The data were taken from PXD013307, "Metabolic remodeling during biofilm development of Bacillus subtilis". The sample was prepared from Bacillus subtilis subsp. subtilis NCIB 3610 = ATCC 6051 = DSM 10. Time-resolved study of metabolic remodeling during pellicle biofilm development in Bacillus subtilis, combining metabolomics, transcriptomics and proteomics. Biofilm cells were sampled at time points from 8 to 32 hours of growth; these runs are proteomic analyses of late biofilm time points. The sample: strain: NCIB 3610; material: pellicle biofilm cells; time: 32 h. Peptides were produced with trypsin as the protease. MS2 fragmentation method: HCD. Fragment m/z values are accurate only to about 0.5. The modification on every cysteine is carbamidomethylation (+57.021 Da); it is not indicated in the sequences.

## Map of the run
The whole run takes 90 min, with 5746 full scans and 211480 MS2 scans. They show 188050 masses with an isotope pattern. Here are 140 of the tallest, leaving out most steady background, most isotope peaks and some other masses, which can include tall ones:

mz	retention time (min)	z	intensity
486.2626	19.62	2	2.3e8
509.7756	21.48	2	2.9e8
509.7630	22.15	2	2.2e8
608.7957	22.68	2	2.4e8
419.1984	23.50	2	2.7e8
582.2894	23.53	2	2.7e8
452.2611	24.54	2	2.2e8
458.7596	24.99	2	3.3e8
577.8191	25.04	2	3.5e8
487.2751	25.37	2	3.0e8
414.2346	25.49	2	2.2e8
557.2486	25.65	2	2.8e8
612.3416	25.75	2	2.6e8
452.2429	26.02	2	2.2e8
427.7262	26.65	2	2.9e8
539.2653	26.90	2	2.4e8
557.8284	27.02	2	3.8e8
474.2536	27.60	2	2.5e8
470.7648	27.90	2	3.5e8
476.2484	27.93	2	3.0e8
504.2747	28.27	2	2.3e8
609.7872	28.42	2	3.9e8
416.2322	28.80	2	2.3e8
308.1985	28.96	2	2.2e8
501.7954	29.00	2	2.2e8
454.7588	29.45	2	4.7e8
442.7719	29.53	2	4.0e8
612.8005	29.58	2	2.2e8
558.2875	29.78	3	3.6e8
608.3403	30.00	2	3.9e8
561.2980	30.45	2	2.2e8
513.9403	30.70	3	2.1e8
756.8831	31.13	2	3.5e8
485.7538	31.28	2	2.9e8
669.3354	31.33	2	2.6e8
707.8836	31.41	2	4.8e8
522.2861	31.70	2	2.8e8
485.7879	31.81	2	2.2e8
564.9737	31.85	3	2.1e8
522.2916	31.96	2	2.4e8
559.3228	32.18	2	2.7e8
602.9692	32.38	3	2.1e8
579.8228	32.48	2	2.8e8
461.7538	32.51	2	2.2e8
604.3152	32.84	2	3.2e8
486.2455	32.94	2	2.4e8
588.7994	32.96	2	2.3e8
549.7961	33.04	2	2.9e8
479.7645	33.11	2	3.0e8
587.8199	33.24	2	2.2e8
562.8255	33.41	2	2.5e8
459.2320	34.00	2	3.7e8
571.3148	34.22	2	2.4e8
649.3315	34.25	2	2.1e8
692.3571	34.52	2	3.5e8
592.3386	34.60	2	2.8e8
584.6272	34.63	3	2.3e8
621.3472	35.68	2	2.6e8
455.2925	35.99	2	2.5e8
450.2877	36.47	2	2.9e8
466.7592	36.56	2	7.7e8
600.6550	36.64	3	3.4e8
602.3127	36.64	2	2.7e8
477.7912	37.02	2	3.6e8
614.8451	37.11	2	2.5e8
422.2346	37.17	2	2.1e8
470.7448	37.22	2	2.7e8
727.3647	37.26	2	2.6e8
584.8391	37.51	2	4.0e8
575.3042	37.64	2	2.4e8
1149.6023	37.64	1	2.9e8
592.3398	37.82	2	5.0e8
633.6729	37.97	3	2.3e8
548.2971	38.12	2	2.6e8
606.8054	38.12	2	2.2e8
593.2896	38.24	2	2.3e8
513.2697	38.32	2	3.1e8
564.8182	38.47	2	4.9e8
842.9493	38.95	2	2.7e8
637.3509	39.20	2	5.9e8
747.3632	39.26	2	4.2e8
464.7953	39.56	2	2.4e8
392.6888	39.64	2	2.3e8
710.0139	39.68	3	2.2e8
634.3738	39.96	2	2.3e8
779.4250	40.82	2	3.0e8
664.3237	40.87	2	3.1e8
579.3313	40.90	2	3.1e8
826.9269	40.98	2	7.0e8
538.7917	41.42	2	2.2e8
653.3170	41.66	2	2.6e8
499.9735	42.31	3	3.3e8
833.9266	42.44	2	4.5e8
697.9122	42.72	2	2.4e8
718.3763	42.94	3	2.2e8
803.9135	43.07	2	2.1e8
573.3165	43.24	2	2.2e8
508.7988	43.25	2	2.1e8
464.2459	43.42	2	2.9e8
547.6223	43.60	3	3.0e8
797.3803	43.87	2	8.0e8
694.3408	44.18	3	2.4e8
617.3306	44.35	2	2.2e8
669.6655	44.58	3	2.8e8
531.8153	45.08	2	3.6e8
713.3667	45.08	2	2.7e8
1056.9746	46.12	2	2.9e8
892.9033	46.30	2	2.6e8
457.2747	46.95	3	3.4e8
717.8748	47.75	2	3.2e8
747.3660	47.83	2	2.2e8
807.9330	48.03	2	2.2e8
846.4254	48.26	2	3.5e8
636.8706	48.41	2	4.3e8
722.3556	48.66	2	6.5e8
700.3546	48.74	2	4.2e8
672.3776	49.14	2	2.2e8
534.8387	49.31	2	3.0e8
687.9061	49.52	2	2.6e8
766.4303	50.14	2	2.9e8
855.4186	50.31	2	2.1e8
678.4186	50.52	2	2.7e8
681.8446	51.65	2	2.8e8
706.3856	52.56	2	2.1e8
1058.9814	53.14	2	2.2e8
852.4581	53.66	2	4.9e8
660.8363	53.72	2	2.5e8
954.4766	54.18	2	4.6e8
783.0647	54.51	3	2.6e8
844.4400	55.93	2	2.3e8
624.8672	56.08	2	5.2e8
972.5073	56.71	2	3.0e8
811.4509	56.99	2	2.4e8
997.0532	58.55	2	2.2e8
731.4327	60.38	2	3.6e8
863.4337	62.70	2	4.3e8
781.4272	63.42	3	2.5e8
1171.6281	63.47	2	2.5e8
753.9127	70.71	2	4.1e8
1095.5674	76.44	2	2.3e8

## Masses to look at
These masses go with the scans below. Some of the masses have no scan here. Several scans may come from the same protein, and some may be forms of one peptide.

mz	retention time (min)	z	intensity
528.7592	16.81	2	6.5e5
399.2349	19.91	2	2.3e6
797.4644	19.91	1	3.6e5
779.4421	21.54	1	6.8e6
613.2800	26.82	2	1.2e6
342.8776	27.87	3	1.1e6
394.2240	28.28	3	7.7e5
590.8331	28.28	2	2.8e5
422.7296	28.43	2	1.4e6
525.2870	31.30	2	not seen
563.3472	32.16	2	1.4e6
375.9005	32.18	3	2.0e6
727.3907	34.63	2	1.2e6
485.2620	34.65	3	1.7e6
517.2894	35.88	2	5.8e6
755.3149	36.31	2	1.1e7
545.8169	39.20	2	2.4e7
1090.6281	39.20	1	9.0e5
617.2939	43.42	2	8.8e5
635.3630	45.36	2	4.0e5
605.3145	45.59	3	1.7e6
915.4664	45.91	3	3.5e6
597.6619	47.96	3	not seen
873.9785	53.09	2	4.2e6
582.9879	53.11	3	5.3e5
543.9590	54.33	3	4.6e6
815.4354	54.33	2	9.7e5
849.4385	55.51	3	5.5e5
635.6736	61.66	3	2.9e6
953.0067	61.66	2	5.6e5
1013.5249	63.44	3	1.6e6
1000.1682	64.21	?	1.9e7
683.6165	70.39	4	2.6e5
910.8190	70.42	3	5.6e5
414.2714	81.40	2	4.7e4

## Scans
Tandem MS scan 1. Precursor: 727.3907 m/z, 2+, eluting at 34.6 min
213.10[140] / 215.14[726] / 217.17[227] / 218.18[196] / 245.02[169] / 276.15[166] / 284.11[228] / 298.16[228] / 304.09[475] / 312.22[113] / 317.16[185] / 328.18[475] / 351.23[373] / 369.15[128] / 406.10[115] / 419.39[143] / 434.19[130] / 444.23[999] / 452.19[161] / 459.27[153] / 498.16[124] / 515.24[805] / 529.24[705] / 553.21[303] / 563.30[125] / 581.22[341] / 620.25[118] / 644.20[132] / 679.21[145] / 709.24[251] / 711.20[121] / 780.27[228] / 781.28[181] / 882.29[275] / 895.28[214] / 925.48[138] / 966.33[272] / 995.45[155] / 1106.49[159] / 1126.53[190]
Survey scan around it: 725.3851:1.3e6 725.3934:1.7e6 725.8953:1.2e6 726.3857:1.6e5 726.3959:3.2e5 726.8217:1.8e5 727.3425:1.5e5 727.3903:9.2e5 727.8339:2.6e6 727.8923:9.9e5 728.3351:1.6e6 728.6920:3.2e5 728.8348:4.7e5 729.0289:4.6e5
Suggested sequence: TIIMITHDPDVAK
Probability correct: 0.99
From: Uncharacterized ABC transporter ATP-binding protein YvrO (yvrO, O34979)
Annotation: 215.14 = b2 | 317.16 = y3 | 328.18 = b3 | 459.27 = b4 | 498.16 = y9^2 | 529.24 = y5 | 620.25 = y11^2 | 644.20 = y6 | 882.29 = y8 | 925.48 = b8 | 995.45 = y9 | 1126.53 = y10

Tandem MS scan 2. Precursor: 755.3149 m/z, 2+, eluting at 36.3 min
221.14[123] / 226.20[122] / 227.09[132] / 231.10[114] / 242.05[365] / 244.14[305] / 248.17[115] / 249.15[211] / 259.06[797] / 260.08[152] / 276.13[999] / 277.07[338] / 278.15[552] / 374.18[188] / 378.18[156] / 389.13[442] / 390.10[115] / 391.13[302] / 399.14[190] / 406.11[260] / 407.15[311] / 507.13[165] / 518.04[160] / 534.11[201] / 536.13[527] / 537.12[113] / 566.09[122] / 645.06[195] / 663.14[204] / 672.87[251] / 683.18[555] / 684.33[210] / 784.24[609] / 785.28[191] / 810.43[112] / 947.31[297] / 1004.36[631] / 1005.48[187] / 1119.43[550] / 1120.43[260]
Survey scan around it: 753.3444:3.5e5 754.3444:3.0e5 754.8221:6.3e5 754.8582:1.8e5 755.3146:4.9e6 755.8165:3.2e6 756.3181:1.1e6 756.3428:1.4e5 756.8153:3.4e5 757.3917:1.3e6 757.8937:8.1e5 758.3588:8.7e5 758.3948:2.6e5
Suggested sequence: unknown

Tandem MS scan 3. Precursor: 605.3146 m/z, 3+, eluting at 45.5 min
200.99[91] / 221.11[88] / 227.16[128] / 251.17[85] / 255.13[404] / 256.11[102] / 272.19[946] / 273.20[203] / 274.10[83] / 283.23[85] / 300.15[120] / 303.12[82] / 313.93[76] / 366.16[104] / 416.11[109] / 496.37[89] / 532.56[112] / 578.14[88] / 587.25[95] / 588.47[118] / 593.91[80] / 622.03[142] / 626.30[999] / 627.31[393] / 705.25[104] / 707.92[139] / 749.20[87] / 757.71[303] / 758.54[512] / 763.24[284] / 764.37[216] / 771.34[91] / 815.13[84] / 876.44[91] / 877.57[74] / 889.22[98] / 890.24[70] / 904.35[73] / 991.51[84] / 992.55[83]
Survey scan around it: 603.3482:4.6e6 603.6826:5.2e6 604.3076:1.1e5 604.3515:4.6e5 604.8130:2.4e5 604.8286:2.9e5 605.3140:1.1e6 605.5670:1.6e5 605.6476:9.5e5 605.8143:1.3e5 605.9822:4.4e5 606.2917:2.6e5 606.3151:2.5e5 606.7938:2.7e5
Suggested sequence: WITGDSYDLHPLLQR
Probability correct: 0.80
Close rivals: WITGDSYDLHPILQR [0.15]
From: Carboxylesterase YbfK (ybfK, O31452)
Annotation (top candidate): 272.19 = a2 | 300.15 = b2 | 303.12 = y2 | 313.93 = y5^2 | 416.11 = y3 | 496.37 = y8^2 | 578.14 = y9^2 | 626.30 = y5 | 627.31 = y5 13C | 757.71 = y13^2 | 763.24 = y6 | 876.44 = y7 | 991.51 = y8

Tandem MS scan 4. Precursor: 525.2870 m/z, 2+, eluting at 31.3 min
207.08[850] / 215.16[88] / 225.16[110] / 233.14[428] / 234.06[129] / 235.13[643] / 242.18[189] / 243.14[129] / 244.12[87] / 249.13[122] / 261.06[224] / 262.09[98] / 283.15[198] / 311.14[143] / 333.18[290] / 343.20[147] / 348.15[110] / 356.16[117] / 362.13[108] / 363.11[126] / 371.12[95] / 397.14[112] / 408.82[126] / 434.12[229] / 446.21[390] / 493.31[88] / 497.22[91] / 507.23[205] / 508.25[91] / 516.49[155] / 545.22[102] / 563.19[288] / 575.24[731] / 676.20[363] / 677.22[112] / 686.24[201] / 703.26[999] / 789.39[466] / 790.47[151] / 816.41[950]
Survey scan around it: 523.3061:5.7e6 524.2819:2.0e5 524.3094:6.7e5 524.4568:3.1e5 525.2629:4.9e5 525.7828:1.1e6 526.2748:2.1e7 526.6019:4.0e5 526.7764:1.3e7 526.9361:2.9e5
Suggested sequence: M(ox)LTLNNISK
Probability correct: 0.98
From: Uncharacterized ABC transporter ATP-binding protein YvrO (yvrO, O34979)
Annotation: 233.14 = a2 | 234.06 = y2 | 261.06 = b2 | 362.13 = b3 | 516.49 = prec-H2O^2 | 575.24 = y5 | 686.24 = b6-NH3 | 703.26 = b6 | 789.39 = y7 | 790.47 = y7 13C | 816.41 = b7

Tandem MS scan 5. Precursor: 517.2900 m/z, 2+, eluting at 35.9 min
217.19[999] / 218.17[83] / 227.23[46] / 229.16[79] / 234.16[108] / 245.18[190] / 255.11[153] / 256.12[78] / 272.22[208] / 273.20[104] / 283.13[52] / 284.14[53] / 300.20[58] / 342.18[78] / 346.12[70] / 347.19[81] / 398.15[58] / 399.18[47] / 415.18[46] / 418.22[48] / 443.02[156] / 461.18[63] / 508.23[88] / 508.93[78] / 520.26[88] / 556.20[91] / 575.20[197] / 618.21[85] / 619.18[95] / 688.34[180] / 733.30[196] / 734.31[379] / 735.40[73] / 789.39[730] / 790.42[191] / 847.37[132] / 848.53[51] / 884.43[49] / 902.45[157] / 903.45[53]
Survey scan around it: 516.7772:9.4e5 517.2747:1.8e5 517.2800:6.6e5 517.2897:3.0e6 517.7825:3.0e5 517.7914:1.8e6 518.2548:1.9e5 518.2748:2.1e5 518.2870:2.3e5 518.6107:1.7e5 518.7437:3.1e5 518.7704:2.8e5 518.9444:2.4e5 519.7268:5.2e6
Relative to scan 4, the neutral mass is about 15.99 Da lighter. Recurring here: scan 4's y2, y5 and y7. Shifted by that mass: that scan's b2 to 245.18, b3 to 346.12.
Suggested sequence: MLTLNNISK
Probability correct: 0.99
From: Uncharacterized ABC transporter ATP-binding protein YvrO (yvrO, O34979)
Annotation: 217.19 = a2 | 234.16 = y2 | 245.18 = b2 | 346.12 = b3 | 347.19 = y3 | 461.18 = y4 | 508.23 = prec-H2O^2 | 556.20 = b5-NH3 | 575.20 = y5 | 688.34 = y6 | 789.39 = y7 | 790.42 = y7 13C | 884.43 = y8-H2O | 902.45 = y8 | 903.45 = y8 13C

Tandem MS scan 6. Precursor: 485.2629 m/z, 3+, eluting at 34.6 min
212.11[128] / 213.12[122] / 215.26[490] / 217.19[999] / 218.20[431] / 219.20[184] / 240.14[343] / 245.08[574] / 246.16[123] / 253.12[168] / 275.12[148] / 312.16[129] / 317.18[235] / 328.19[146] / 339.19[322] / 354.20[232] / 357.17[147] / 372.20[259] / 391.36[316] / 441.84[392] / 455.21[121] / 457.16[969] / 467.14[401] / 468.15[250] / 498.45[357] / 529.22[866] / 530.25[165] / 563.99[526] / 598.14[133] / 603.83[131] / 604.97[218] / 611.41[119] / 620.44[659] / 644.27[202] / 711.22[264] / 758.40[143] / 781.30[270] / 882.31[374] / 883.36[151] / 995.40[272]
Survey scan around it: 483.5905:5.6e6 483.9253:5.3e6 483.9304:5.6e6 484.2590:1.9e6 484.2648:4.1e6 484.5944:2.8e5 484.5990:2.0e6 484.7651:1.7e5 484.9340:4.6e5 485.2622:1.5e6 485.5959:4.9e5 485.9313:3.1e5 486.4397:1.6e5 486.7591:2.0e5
Same neutral mass as scan 1, at another charge and at about the same time. The peaks in common include scan 1's b3, y3, y5, y6, y8, y9, y9^2 and y11^2.
Suggested sequence: TIIMITHDPDVAK
Probability correct: 0.99
From: Uncharacterized ABC transporter ATP-binding protein YvrO (yvrO, O34979)
Annotation: 317.18 = y3 | 328.19 = b3 | 391.36 = y7^2 | 441.84 = y8^2 | 498.45 = y9^2 | 529.22 = y5 | 530.25 = y5 13C | 563.99 = y10^2 | 611.41 = y11-H2O^2 | 620.44 = y11^2 | 644.27 = y6 | 781.30 = y7 | 882.31 = y8 | 883.36 = y8 13C | 995.40 = y9

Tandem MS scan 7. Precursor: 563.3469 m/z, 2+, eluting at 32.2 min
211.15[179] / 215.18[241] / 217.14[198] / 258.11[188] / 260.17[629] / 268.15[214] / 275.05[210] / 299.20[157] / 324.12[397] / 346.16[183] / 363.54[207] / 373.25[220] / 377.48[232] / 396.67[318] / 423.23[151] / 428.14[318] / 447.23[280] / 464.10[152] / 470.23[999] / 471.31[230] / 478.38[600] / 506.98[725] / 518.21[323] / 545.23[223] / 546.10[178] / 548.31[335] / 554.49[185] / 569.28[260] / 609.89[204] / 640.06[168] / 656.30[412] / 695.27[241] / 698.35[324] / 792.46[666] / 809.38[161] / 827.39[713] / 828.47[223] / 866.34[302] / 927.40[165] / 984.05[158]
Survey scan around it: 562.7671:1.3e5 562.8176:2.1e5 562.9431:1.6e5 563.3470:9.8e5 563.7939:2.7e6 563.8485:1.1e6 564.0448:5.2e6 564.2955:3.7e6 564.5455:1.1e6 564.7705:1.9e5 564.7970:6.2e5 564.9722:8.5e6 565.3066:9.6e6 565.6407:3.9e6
Suggested sequence: LGKEEVPILK
Probability correct: 0.99
From: Uncharacterized ABC transporter ATP-binding protein YvrO (yvrO, O34979)
Annotation: 260.17 = y2 | 299.20 = b3 | 373.25 = y3 | 428.14 = b4 | 470.23 = y4 | 471.31 = y4 13C | 478.38 = y8^2 | 506.98 = y9^2 | 554.49 = prec-H2O^2 | 569.28 = y5 | 656.30 = b6 | 698.35 = y6 | 809.38 = y7-H2O | 827.39 = y7 | 828.47 = y7 13C | 866.34 = b8

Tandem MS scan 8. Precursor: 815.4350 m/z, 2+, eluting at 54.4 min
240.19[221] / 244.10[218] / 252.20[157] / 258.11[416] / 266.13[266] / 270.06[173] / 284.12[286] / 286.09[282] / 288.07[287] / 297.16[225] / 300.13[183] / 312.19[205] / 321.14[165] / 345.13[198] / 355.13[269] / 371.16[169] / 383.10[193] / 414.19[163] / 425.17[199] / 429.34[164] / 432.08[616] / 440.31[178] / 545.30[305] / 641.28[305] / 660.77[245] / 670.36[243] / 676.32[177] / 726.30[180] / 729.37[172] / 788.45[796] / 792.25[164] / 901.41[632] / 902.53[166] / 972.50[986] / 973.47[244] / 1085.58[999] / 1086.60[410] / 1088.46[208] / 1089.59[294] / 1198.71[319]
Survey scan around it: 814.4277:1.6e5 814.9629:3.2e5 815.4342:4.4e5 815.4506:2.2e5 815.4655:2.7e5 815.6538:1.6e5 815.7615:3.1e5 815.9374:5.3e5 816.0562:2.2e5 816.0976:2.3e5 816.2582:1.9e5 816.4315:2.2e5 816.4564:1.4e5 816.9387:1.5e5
Suggested sequence: SSEQILALFSELHR
Probability correct: 0.99
From: Uncharacterized ABC transporter ATP-binding protein YvrO (yvrO, O34979)
Annotation: 286.09 = b3-H2O | 312.19 = y2 | 414.19 = b4-H2O | 425.17 = y3 | 432.08 = b4 | 545.30 = b5 | 641.28 = y5 | 729.37 = b7 | 788.45 = y6 | 901.41 = y7 | 902.53 = y7 13C | 972.50 = y8 | 973.47 = y8 13C | 1085.58 = y9 | 1086.60 = y9 13C | 1198.71 = y10

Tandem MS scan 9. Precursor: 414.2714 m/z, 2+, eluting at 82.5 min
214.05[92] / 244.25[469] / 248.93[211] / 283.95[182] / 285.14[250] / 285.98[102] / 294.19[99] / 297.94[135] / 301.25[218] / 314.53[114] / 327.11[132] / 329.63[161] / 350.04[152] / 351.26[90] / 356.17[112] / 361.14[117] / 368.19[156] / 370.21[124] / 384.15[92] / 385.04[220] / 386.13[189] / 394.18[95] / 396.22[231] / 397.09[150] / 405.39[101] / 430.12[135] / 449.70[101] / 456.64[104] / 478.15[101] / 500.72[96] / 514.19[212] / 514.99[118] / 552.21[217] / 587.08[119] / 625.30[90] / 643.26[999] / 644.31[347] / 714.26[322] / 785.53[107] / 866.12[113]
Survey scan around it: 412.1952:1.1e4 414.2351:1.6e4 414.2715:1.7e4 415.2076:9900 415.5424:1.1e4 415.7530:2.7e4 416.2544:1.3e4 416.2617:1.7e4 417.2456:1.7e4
Suggested sequence: unknown

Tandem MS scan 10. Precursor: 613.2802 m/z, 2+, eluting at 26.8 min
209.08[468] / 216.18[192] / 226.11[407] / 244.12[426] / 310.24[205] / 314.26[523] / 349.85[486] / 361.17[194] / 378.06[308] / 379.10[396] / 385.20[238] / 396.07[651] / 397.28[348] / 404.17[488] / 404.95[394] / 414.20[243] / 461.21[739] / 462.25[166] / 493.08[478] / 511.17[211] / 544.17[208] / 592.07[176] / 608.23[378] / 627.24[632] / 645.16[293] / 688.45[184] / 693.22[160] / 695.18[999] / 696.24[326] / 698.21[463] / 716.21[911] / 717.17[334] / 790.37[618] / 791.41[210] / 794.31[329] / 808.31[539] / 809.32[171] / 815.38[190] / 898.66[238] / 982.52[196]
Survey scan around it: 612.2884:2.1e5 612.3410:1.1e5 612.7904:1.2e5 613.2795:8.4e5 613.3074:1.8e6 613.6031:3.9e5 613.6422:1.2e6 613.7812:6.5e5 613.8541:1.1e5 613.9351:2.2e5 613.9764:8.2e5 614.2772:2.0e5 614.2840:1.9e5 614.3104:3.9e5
Suggested sequence: ENSTVSFGPCK
Probability correct: 0.99
From: 5-oxoprolinase subunit C (pxpC, Q7WY77)
Annotation: 216.18 = a2 | 226.11 = b2-H2O | 244.12 = b2 | 404.17 = y3 | 414.20 = b4-H2O | 461.21 = y4 | 462.25 = y4 13C | 608.23 = y5 | 695.18 = y6 | 696.24 = y6 13C | 794.31 = y7 | 982.52 = y9

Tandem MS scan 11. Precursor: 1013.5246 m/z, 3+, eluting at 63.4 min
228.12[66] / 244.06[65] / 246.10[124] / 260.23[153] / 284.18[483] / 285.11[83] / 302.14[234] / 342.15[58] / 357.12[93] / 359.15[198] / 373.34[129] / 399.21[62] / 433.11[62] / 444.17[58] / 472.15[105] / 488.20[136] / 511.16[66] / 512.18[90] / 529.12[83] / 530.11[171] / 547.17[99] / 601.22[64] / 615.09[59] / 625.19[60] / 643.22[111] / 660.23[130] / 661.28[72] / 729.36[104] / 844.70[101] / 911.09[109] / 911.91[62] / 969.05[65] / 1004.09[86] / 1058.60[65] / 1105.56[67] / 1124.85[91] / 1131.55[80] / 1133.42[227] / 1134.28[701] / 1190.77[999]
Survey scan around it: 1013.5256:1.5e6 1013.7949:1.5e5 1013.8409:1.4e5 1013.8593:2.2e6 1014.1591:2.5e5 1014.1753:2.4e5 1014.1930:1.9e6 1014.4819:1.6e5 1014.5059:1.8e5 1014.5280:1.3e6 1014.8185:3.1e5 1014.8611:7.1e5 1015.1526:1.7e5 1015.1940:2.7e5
Suggested sequence: STLMNIIGCLDRPTSGTYTLDQIDILK
Probability correct: 0.99
From: Uncharacterized ABC transporter ATP-binding protein YvrO (yvrO, O34979)
Annotation: 260.23 = y2 | 284.18 = b3-H2O | 302.14 = b3 | 373.34 = y3 | 433.11 = b4 | 488.20 = y4 | 529.12 = b5-H2O | 530.11 = b5-NH3 or y9^2 | 547.17 = b5 | 601.22 = y5 | 643.22 = b6-NH3 | 660.23 = b6 | 661.28 = b6 13C | 729.36 = y6 | 911.09 = y16^2 | 1058.60 = y9 | 1105.56 = y19^2 | 1133.42 = y20^2

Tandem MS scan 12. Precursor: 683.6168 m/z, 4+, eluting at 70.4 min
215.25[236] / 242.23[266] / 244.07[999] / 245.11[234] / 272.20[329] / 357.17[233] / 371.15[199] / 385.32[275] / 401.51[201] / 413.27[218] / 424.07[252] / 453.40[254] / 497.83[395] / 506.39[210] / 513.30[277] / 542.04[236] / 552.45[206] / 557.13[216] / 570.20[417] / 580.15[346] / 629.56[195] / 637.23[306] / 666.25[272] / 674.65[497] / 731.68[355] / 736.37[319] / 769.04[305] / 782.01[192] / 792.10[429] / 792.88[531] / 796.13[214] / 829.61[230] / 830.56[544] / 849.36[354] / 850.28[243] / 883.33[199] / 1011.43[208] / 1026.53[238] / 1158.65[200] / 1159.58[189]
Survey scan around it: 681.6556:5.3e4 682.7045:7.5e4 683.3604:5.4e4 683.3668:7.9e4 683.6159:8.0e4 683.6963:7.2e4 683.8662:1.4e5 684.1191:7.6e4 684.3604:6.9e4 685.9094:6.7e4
Suggested sequence: DGALAEIRNESIGFVFQTFHLLPR isolated at M+1
Probability correct: 0.98
From: Uncharacterized ABC transporter ATP-binding protein YvrO (yvrO, O34979)
Annotation: 244.07 = b3 | 272.20 = y2 | 357.17 = b4 | 385.32 = y3 | 506.39 = y8^2 | 557.13 = b6 | 580.15 = y9^2 | 629.56 = y10^2 | 731.68 = y12^2 | 792.10 = y20^3 | 883.33 = y7 | 1011.43 = y8 | 1158.65 = y9

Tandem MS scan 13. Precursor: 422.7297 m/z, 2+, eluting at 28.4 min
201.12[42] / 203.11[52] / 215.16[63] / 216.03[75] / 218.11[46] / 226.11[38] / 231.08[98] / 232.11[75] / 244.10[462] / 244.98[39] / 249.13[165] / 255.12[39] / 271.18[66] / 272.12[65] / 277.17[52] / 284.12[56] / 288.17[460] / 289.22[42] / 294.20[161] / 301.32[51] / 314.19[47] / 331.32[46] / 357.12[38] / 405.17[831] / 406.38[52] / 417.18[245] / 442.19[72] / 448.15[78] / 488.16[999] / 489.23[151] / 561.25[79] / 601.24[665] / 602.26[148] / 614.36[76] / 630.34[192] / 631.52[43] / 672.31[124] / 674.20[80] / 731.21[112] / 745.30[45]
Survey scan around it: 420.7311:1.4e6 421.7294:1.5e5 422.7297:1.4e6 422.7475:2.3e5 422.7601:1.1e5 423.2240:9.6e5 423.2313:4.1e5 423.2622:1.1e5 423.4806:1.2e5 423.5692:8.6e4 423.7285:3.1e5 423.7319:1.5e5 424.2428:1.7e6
Suggested sequence: DGALAEIR
Probability correct: 0.90
From: Uncharacterized ABC transporter ATP-binding protein YvrO (yvrO, O34979)
Annotation: 216.03 = a3 | 226.11 = b3-H2O | 244.10 = b3 | 271.18 = y2-NH3 | 288.17 = y2 | 357.12 = b4 | 417.18 = y3 | 488.16 = y4 | 489.23 = y4 13C | 601.24 = y5 | 602.26 = y5 13C | 672.31 = y6

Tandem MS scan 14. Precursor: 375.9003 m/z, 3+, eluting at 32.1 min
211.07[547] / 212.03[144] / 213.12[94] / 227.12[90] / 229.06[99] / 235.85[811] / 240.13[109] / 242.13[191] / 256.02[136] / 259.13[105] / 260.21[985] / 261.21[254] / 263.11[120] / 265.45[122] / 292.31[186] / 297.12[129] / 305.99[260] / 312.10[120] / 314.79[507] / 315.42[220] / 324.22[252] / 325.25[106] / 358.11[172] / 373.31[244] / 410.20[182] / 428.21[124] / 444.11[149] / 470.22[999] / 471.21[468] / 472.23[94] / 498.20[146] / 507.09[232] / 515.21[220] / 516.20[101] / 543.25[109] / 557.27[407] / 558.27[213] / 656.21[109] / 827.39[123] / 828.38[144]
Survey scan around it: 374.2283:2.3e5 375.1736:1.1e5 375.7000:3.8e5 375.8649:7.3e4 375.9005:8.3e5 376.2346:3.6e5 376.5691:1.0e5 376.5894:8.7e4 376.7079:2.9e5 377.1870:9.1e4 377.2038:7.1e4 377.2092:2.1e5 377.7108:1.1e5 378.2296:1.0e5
The same neutral mass as scan 7, at another charge and at about the same time. Recurring here: scan 7's b4, b6, y2, y3, y4, y7 and y9^2.
Suggested sequence: LGKEEVPILK
Probability correct: 0.99
From: Uncharacterized ABC transporter ATP-binding protein YvrO (yvrO, O34979)
Annotation: 235.85 = y4^2 | 242.13 = y2-H2O | 260.21 = y2 | 373.31 = y3 | 410.20 = b4-H2O | 428.21 = b4 | 470.22 = y4 | 507.09 = y9^2 | 557.27 = b5 | 656.21 = b6 | 827.39 = y7

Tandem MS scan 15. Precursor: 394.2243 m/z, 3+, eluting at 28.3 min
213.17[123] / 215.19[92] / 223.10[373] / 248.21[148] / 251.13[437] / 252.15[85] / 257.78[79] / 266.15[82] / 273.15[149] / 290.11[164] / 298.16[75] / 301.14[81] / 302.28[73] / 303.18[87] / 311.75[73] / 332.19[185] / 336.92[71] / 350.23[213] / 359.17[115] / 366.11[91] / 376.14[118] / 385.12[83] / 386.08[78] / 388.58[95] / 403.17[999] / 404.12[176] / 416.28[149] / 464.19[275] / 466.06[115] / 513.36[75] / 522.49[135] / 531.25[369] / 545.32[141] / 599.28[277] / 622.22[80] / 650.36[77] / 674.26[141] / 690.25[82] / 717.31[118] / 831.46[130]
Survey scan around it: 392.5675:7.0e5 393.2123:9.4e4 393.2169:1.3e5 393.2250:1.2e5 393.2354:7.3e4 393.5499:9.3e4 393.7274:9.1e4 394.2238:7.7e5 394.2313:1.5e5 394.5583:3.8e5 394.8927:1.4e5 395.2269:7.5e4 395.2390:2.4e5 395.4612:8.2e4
Suggested sequence: HLVNWKLDR
Probability correct: 0.99
From: Transcription antitermination protein NusB (nusB, P54520)
Annotation: 223.10 = a2 | 251.13 = b2 | 266.15 = y4^2 | 290.11 = y2 | 332.19 = b3-H2O | 350.23 = b3 or y5-H2O^2 | 359.17 = y5^2 | 403.17 = y3 | 404.12 = y3 13C | 416.28 = y6^2 | 464.19 = b4 | 466.06 = y7^2 | 522.49 = y8^2 | 531.25 = y4 | 650.36 = b5 | 717.31 = y5 | 831.46 = y6

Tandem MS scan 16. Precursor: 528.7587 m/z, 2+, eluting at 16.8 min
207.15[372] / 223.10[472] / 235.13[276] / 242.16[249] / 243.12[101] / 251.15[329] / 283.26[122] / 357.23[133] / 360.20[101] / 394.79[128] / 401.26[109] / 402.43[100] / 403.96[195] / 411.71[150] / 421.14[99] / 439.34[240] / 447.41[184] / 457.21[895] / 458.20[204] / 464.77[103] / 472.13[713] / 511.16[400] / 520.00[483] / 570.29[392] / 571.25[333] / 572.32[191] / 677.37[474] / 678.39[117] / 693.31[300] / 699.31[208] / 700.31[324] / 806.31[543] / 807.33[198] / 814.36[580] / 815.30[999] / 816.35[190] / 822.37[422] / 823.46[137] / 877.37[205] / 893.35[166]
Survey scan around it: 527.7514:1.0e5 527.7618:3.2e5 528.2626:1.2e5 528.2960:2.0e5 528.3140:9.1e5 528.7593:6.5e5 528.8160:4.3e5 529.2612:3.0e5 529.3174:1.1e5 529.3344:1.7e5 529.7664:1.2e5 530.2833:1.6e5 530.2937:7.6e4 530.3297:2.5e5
Suggested sequence: unknown

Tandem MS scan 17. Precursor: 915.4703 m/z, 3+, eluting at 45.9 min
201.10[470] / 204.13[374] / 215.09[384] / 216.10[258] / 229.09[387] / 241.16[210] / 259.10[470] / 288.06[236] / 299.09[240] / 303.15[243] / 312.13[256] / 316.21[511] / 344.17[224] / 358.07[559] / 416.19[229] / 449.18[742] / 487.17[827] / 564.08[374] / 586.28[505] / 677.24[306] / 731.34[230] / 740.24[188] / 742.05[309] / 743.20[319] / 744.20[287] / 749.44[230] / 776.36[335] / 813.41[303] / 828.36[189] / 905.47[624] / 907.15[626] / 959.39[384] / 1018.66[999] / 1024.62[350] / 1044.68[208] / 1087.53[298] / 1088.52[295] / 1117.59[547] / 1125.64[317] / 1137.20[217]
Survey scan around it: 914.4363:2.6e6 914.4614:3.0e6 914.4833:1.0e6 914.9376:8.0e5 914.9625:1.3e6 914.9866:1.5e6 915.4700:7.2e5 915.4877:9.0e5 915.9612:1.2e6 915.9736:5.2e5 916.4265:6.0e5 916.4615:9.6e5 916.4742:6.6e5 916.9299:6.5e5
Suggested sequence: no reliable match

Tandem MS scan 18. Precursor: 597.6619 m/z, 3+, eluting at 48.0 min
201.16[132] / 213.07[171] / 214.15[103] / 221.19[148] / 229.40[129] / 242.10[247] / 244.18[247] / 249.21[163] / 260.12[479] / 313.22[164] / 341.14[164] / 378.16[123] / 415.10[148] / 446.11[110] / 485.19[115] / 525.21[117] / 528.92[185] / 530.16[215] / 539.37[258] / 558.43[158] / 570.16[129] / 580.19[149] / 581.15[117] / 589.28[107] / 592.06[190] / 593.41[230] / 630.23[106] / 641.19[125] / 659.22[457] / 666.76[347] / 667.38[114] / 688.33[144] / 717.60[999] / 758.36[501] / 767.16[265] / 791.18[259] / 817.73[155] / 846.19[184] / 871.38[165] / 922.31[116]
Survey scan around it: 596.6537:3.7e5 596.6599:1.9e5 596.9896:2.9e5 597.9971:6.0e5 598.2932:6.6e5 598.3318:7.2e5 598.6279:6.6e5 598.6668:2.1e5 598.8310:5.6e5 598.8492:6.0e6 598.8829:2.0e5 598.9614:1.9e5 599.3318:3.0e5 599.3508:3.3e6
Suggested sequence: unidentified

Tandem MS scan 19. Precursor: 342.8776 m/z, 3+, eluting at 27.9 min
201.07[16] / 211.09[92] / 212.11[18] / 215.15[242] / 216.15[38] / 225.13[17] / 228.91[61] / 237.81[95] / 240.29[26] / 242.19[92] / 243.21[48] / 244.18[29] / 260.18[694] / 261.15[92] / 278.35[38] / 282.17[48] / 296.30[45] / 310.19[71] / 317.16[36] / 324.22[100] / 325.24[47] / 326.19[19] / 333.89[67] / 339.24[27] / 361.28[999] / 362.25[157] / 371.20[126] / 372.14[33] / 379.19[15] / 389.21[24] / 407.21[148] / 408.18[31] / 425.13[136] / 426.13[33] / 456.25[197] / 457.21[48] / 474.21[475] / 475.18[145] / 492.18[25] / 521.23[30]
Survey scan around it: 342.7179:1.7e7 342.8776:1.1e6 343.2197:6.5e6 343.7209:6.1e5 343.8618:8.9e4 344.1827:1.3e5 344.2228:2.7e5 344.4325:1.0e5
Suggested sequence: LKGEPLELK
Probability correct: 0.95
From: 5-oxoprolinase subunit C (pxpC, Q7WY77)
Annotation: 242.19 = b2 | 260.18 = y2 | 371.20 = y3-H2O | 372.14 = y3-H2O 13C | 389.21 = y3

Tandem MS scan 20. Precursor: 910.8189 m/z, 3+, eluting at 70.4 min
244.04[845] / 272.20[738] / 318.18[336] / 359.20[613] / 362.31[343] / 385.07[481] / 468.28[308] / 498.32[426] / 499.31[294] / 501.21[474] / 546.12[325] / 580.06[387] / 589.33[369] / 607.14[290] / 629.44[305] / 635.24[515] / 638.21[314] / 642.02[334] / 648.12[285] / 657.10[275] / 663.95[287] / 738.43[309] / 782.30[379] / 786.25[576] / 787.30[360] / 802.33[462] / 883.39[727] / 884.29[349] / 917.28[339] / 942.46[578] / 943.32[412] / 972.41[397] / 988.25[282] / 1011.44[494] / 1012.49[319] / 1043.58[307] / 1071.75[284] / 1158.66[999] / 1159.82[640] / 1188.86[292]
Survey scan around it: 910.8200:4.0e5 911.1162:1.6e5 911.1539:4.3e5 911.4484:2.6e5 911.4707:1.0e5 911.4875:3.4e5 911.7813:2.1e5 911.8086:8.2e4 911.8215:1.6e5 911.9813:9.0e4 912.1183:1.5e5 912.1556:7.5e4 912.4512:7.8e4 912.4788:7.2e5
Suggested sequence: DGALAEIRNESIGFVFQTFHLLPR
Probability correct: 0.90
From: Uncharacterized ABC transporter ATP-binding protein YvrO (yvrO, O34979)
Annotation: 244.04 = b3 | 272.20 = y2 | 318.18 = y5^2 | 385.07 = y3 | 498.32 = y4 | 629.44 = y10^2 | 635.24 = y5 | 663.95 = b13^2 | 782.30 = y6 | 883.39 = y7 | 884.29 = y7 13C | 1011.44 = y8 | 1012.49 = y8 13C | 1158.66 = y9 | 1159.82 = y9 13C

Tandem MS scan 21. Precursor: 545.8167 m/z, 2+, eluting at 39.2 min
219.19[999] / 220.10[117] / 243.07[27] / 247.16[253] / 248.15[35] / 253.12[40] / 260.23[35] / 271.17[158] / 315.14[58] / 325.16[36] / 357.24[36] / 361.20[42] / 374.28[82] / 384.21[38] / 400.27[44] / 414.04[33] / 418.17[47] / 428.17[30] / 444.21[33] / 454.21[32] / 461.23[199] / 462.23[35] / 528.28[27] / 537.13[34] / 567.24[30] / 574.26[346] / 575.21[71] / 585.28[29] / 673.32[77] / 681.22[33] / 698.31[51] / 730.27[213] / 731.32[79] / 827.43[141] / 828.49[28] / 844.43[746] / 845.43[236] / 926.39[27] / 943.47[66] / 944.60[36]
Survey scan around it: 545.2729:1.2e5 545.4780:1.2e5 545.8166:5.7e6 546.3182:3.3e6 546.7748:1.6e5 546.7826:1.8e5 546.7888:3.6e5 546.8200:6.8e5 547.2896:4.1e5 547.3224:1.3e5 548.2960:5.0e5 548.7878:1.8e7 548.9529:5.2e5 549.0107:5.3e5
Suggested sequence: FVNGVLSNIK
Probability correct: 0.99
From: Transcription antitermination protein NusB (nusB, P54520)
Annotation: 219.19 = a2 | 243.07 = y2-NH3 | 247.16 = b2 | 260.23 = y2 | 361.20 = b3 | 374.28 = y3 | 400.27 = b4-H2O | 418.17 = b4 | 444.21 = y4-NH3 | 461.23 = y4 | 462.23 = y4 13C | 574.26 = y5 | 575.21 = y5 13C | 673.32 = y6 | 730.27 = y7 | 731.32 = y7 13C | 827.43 = y8-NH3 | 828.49 = y8-NH3 13C | 844.43 = y8 | 845.43 = y8 13C | 943.47 = y9

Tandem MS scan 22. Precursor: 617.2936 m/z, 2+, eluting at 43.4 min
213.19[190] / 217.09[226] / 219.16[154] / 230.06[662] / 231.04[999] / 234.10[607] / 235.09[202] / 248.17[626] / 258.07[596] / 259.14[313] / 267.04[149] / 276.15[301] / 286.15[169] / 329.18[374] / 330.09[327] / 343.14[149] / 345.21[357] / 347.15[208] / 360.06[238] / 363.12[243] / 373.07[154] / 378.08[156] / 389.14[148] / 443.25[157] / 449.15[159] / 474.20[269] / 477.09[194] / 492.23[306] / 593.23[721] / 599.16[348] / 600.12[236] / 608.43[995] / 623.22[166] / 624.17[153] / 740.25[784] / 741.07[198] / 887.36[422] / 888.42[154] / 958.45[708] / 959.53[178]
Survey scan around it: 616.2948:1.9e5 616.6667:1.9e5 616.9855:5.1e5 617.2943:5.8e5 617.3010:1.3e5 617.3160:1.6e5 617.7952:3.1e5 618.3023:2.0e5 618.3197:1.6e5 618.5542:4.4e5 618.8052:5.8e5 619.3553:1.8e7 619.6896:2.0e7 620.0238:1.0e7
Suggested sequence: QFAFFTEESK
Probability correct: 0.99
From: 5-oxoprolinase subunit C (pxpC, Q7WY77)
Annotation: 217.09 = y2-NH3 | 234.10 = y2 | 248.17 = a2 | 258.07 = b2-H2O | 276.15 = b2 | 329.18 = b3-H2O | 347.15 = b3 | 363.12 = y3 | 474.20 = y4-H2O | 477.09 = b4-NH3 | 492.23 = y4 | 593.23 = y5 | 608.43 = prec-H2O^2 | 623.22 = b5-H2O | 740.25 = y6 | 741.07 = y6 13C | 887.36 = y7 | 888.42 = y7 13C | 958.45 = y8 | 959.53 = y8 13C

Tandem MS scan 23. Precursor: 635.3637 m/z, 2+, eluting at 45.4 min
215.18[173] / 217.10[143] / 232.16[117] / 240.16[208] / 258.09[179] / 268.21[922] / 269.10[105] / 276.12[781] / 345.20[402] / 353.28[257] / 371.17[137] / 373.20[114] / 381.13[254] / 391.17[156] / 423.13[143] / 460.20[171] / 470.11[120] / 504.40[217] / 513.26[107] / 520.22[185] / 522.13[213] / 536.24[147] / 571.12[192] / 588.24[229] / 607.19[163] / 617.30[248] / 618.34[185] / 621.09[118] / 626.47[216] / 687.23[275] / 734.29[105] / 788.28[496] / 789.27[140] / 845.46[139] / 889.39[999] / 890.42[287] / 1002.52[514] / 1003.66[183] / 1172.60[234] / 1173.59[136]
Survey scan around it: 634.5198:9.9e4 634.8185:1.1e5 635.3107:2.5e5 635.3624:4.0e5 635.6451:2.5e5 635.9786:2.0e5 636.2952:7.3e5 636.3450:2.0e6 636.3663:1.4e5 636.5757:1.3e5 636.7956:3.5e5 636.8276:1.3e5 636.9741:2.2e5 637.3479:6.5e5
Suggested sequence: PGLLTTVQDIGR
Probability correct: 0.99
From: 5-oxoprolinase subunit C (pxpC, Q7WY77)
Annotation: 232.16 = y2 | 240.16 = a3 | 268.21 = b3 | 345.20 = y3 | 353.28 = a4 | 381.13 = b4 | 460.20 = y4 | 571.12 = y5-NH3 | 588.24 = y5 | 626.47 = prec-H2O^2 | 687.23 = y6 | 788.28 = y7 | 789.27 = y7 13C | 889.39 = y8 | 890.42 = y8 13C | 1002.52 = y9 | 1003.66 = y9 13C | 1172.60 = y11 | 1173.59 = y11 13C

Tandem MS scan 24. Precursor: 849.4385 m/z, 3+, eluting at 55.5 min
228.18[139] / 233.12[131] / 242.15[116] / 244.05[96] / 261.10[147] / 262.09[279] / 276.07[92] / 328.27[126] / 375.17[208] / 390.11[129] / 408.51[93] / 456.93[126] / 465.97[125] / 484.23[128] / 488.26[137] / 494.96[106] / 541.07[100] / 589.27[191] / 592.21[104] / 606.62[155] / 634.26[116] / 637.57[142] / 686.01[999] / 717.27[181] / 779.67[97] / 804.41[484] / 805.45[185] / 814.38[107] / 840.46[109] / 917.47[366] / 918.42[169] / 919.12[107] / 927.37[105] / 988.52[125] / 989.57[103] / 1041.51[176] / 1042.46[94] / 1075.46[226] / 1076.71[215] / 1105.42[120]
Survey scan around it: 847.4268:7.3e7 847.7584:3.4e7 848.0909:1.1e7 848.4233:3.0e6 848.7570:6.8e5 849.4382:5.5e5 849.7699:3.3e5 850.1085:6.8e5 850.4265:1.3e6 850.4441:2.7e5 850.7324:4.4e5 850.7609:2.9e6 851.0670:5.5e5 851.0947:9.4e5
Suggested sequence: ALQKEDELNIGEMSALSQTILSR
Probability correct: 0.90
From: 5-oxoprolinase subunit C (pxpC, Q7WY77)
Annotation: 244.05 = y2-H2O | 262.09 = y2 | 375.17 = y3 | 488.26 = y4 | 494.96 = y9^2 | 589.27 = y5 | 717.27 = y6 | 804.41 = y7 | 805.45 = y7 13C | 814.38 = b7 | 917.47 = y8 | 918.42 = y8 13C | 927.37 = b8 | 988.52 = y9 | 1041.51 = b9 | 1042.46 = b9 13C | 1075.46 = y10

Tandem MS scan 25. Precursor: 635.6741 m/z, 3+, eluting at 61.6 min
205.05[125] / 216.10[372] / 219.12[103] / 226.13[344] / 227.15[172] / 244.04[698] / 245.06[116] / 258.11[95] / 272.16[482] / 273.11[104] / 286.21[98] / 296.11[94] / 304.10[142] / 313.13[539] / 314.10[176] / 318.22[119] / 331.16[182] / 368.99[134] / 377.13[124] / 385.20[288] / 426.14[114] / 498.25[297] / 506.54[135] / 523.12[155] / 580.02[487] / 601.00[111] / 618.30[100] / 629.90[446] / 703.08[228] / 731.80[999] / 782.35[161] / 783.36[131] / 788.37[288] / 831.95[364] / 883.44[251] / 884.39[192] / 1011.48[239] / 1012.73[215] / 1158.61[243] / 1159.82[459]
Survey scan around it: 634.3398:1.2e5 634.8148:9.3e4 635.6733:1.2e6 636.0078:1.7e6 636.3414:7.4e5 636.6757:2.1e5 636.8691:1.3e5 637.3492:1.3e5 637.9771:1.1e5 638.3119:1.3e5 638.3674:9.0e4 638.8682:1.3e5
Compared with scan 20, the neutral mass is about 825.43 Da lighter. Recurring here: that scan's y2, y3, y4, y5^2, y6, y7, y8 and y9.
Suggested sequence: NESIGFVFQTFHLLPR
Probability correct: 0.99
From: Uncharacterized ABC transporter ATP-binding protein YvrO (yvrO, O34979)
Annotation: 216.10 = a2 | 244.04 = b2 | 272.16 = y2 | 313.13 = b3-H2O | 318.22 = y5^2 | 331.16 = b3 | 385.20 = y3 | 426.14 = b4-H2O | 498.25 = y4 | 506.54 = y8^2 | 580.02 = y9^2 | 618.30 = y5-NH3 | 703.08 = y11^2 | 731.80 = y12^2 | 782.35 = y6 | 788.37 = y13^2 | 831.95 = y14^2 | 883.44 = y7 | 1011.48 = y8 | 1158.61 = y9

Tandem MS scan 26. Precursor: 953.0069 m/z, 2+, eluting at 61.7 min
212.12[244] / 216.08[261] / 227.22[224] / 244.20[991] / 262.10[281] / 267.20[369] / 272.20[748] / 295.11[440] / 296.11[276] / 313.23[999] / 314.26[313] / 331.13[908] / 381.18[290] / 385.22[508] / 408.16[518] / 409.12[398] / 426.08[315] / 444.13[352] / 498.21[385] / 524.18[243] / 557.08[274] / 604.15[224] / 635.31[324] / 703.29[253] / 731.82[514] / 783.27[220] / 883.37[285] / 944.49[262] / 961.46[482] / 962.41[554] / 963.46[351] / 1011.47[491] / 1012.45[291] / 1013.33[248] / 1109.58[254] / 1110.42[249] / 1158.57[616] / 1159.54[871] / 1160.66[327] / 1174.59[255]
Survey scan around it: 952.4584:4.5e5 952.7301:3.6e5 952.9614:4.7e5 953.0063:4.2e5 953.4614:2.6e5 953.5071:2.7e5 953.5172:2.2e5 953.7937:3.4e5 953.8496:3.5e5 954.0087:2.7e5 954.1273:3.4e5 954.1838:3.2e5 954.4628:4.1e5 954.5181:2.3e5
The same neutral mass as scan 25, in a different charge state and at about the same time. Shared peaks include scan 25's y2, y3, y4, y7, y8, y9, y11^2 and y12^2.
Suggested sequence: NESIGFVFQTFHLLPR
Probability correct: 0.99
From: Uncharacterized ABC transporter ATP-binding protein YvrO (yvrO, O34979)
Annotation: 216.08 = a2 | 272.20 = y2 | 331.13 = b3 | 385.22 = y3 | 426.08 = b4-H2O | 444.13 = b4 | 498.21 = y4 | 635.31 = y5 | 703.29 = y11^2 | 731.82 = y12^2 | 883.37 = y7 | 1011.47 = y8 | 1012.45 = y8 13C | 1158.57 = y9

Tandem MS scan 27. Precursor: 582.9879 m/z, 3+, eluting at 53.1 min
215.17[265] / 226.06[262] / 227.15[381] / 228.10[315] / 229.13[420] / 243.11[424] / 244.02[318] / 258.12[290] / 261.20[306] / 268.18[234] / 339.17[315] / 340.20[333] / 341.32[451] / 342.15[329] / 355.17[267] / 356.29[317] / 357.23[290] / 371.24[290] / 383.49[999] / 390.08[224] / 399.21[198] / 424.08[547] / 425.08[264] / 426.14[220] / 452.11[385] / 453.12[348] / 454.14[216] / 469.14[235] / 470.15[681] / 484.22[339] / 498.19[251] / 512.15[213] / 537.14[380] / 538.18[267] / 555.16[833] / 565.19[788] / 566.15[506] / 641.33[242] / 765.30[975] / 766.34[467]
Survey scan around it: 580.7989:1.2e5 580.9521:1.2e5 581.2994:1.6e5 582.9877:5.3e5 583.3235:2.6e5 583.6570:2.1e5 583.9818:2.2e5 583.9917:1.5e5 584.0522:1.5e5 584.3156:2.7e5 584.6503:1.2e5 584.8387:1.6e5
Suggested sequence: LTALQNVELPMIYNK
Probability correct: 0.99
From: Uncharacterized ABC transporter ATP-binding protein YvrO (yvrO, O34979)
Annotation: 215.17 = b2 | 243.11 = y2-H2O | 258.12 = a3 | 261.20 = y2 | 268.18 = b3-H2O | 399.21 = b4 | 424.08 = y3 | 537.14 = y4 | 641.33 = b6 | 765.30 = y6 | 766.34 = y6 13C

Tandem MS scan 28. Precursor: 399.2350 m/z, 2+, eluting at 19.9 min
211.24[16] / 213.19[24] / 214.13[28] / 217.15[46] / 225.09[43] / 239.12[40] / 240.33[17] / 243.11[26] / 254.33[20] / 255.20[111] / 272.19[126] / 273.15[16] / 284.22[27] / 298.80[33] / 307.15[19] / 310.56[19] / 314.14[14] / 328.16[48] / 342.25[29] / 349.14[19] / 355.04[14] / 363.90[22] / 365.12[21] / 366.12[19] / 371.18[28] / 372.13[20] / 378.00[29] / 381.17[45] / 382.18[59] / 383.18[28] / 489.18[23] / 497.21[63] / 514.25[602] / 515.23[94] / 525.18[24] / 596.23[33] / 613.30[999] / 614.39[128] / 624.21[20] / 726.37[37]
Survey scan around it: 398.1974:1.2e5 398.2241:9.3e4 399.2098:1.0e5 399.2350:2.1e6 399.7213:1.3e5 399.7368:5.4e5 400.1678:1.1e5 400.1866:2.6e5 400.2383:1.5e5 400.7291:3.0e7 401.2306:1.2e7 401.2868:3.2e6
Suggested sequence: ALVNQPR
Probability correct: 0.99
From: Uncharacterized ABC transporter ATP-binding protein YvrO (yvrO, O34979)
Annotation: 255.20 = y2-NH3 | 272.19 = y2 | 284.22 = b3 | 381.17 = b4-NH3 | 382.18 = y3-H2O | 497.21 = y4-NH3 | 514.25 = y4 | 515.23 = y4 13C | 596.23 = y5-NH3 | 613.30 = y5 | 614.39 = y5 13C | 726.37 = y6

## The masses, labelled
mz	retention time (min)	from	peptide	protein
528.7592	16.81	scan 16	unknown	-
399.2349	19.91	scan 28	ALVNQPR	yvrO
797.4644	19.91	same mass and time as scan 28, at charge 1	ALVNQPR	yvrO
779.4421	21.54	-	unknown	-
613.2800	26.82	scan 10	ENSTVSFGPCK	pxpC
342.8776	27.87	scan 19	LKGEPLELK	pxpC
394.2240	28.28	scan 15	HLVNWKLDR	nusB
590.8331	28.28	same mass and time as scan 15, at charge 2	HLVNWKLDR	nusB
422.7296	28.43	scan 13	DGALAEIR	yvrO
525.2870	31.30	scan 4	M(ox)LTLNNISK	yvrO
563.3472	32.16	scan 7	LGKEEVPILK	yvrO
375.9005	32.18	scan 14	LGKEEVPILK	yvrO
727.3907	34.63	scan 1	TIIMITHDPDVAK	yvrO
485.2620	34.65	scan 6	TIIMITHDPDVAK	yvrO
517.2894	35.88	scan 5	MLTLNNISK	yvrO
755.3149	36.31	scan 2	unknown	-
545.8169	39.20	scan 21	FVNGVLSNIK	nusB
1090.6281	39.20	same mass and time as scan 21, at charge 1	FVNGVLSNIK	nusB
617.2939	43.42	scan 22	QFAFFTEESK	pxpC
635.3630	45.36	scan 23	PGLLTTVQDIGR	pxpC
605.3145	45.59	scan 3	WITGDSYDLHPLLQR (I or L uncertain)	ybfK
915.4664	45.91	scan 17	unknown	-
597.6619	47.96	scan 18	unknown	-
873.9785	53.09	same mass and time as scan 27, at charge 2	LTALQNVELPMIYNK	yvrO
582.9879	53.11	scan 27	LTALQNVELPMIYNK	yvrO
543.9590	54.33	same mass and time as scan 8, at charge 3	SSEQILALFSELHR	yvrO
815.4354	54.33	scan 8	SSEQILALFSELHR	yvrO
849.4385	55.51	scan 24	ALQKEDELNIGEMSALSQTILSR	pxpC
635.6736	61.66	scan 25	NESIGFVFQTFHLLPR	yvrO
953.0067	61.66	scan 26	NESIGFVFQTFHLLPR	yvrO
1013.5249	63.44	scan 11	STLMNIIGCLDRPTSGTYTLDQIDILK	yvrO
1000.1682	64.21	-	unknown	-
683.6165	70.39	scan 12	DGALAEIRNESIGFVFQTFHLLPR isolated at M+1	yvrO
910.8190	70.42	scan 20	DGALAEIRNESIGFVFQTFHLLPR	yvrO
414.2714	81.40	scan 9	unknown	-

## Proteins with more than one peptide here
- Scans 1, 4, 5, 6, 7, 8, 11, 12, 13, 14, 20, 25, 26, 27 and 28: 10 peptides of Uncharacterized ABC transporter ATP-binding protein YvrO (yvrO, O34979). These scans cover residues 1-9, 13-22, 45-71, 74-112, 155-161, 176-189 and 193-205 of its 229 residues.
- Scans 10, 19, 22, 23 and 24: 5 peptides of 5-oxoprolinase subunit C (pxpC, Q7WY77). These scans cover residues 6-17, 97-107, 144-166, 204-213 and 234-242 of its 335 residues.
- Scans 15 and 21: 2 peptides of Transcription antitermination protein NusB (nusB, P54520). These scans cover residues 62-70 and 116-125 of its 131 residues.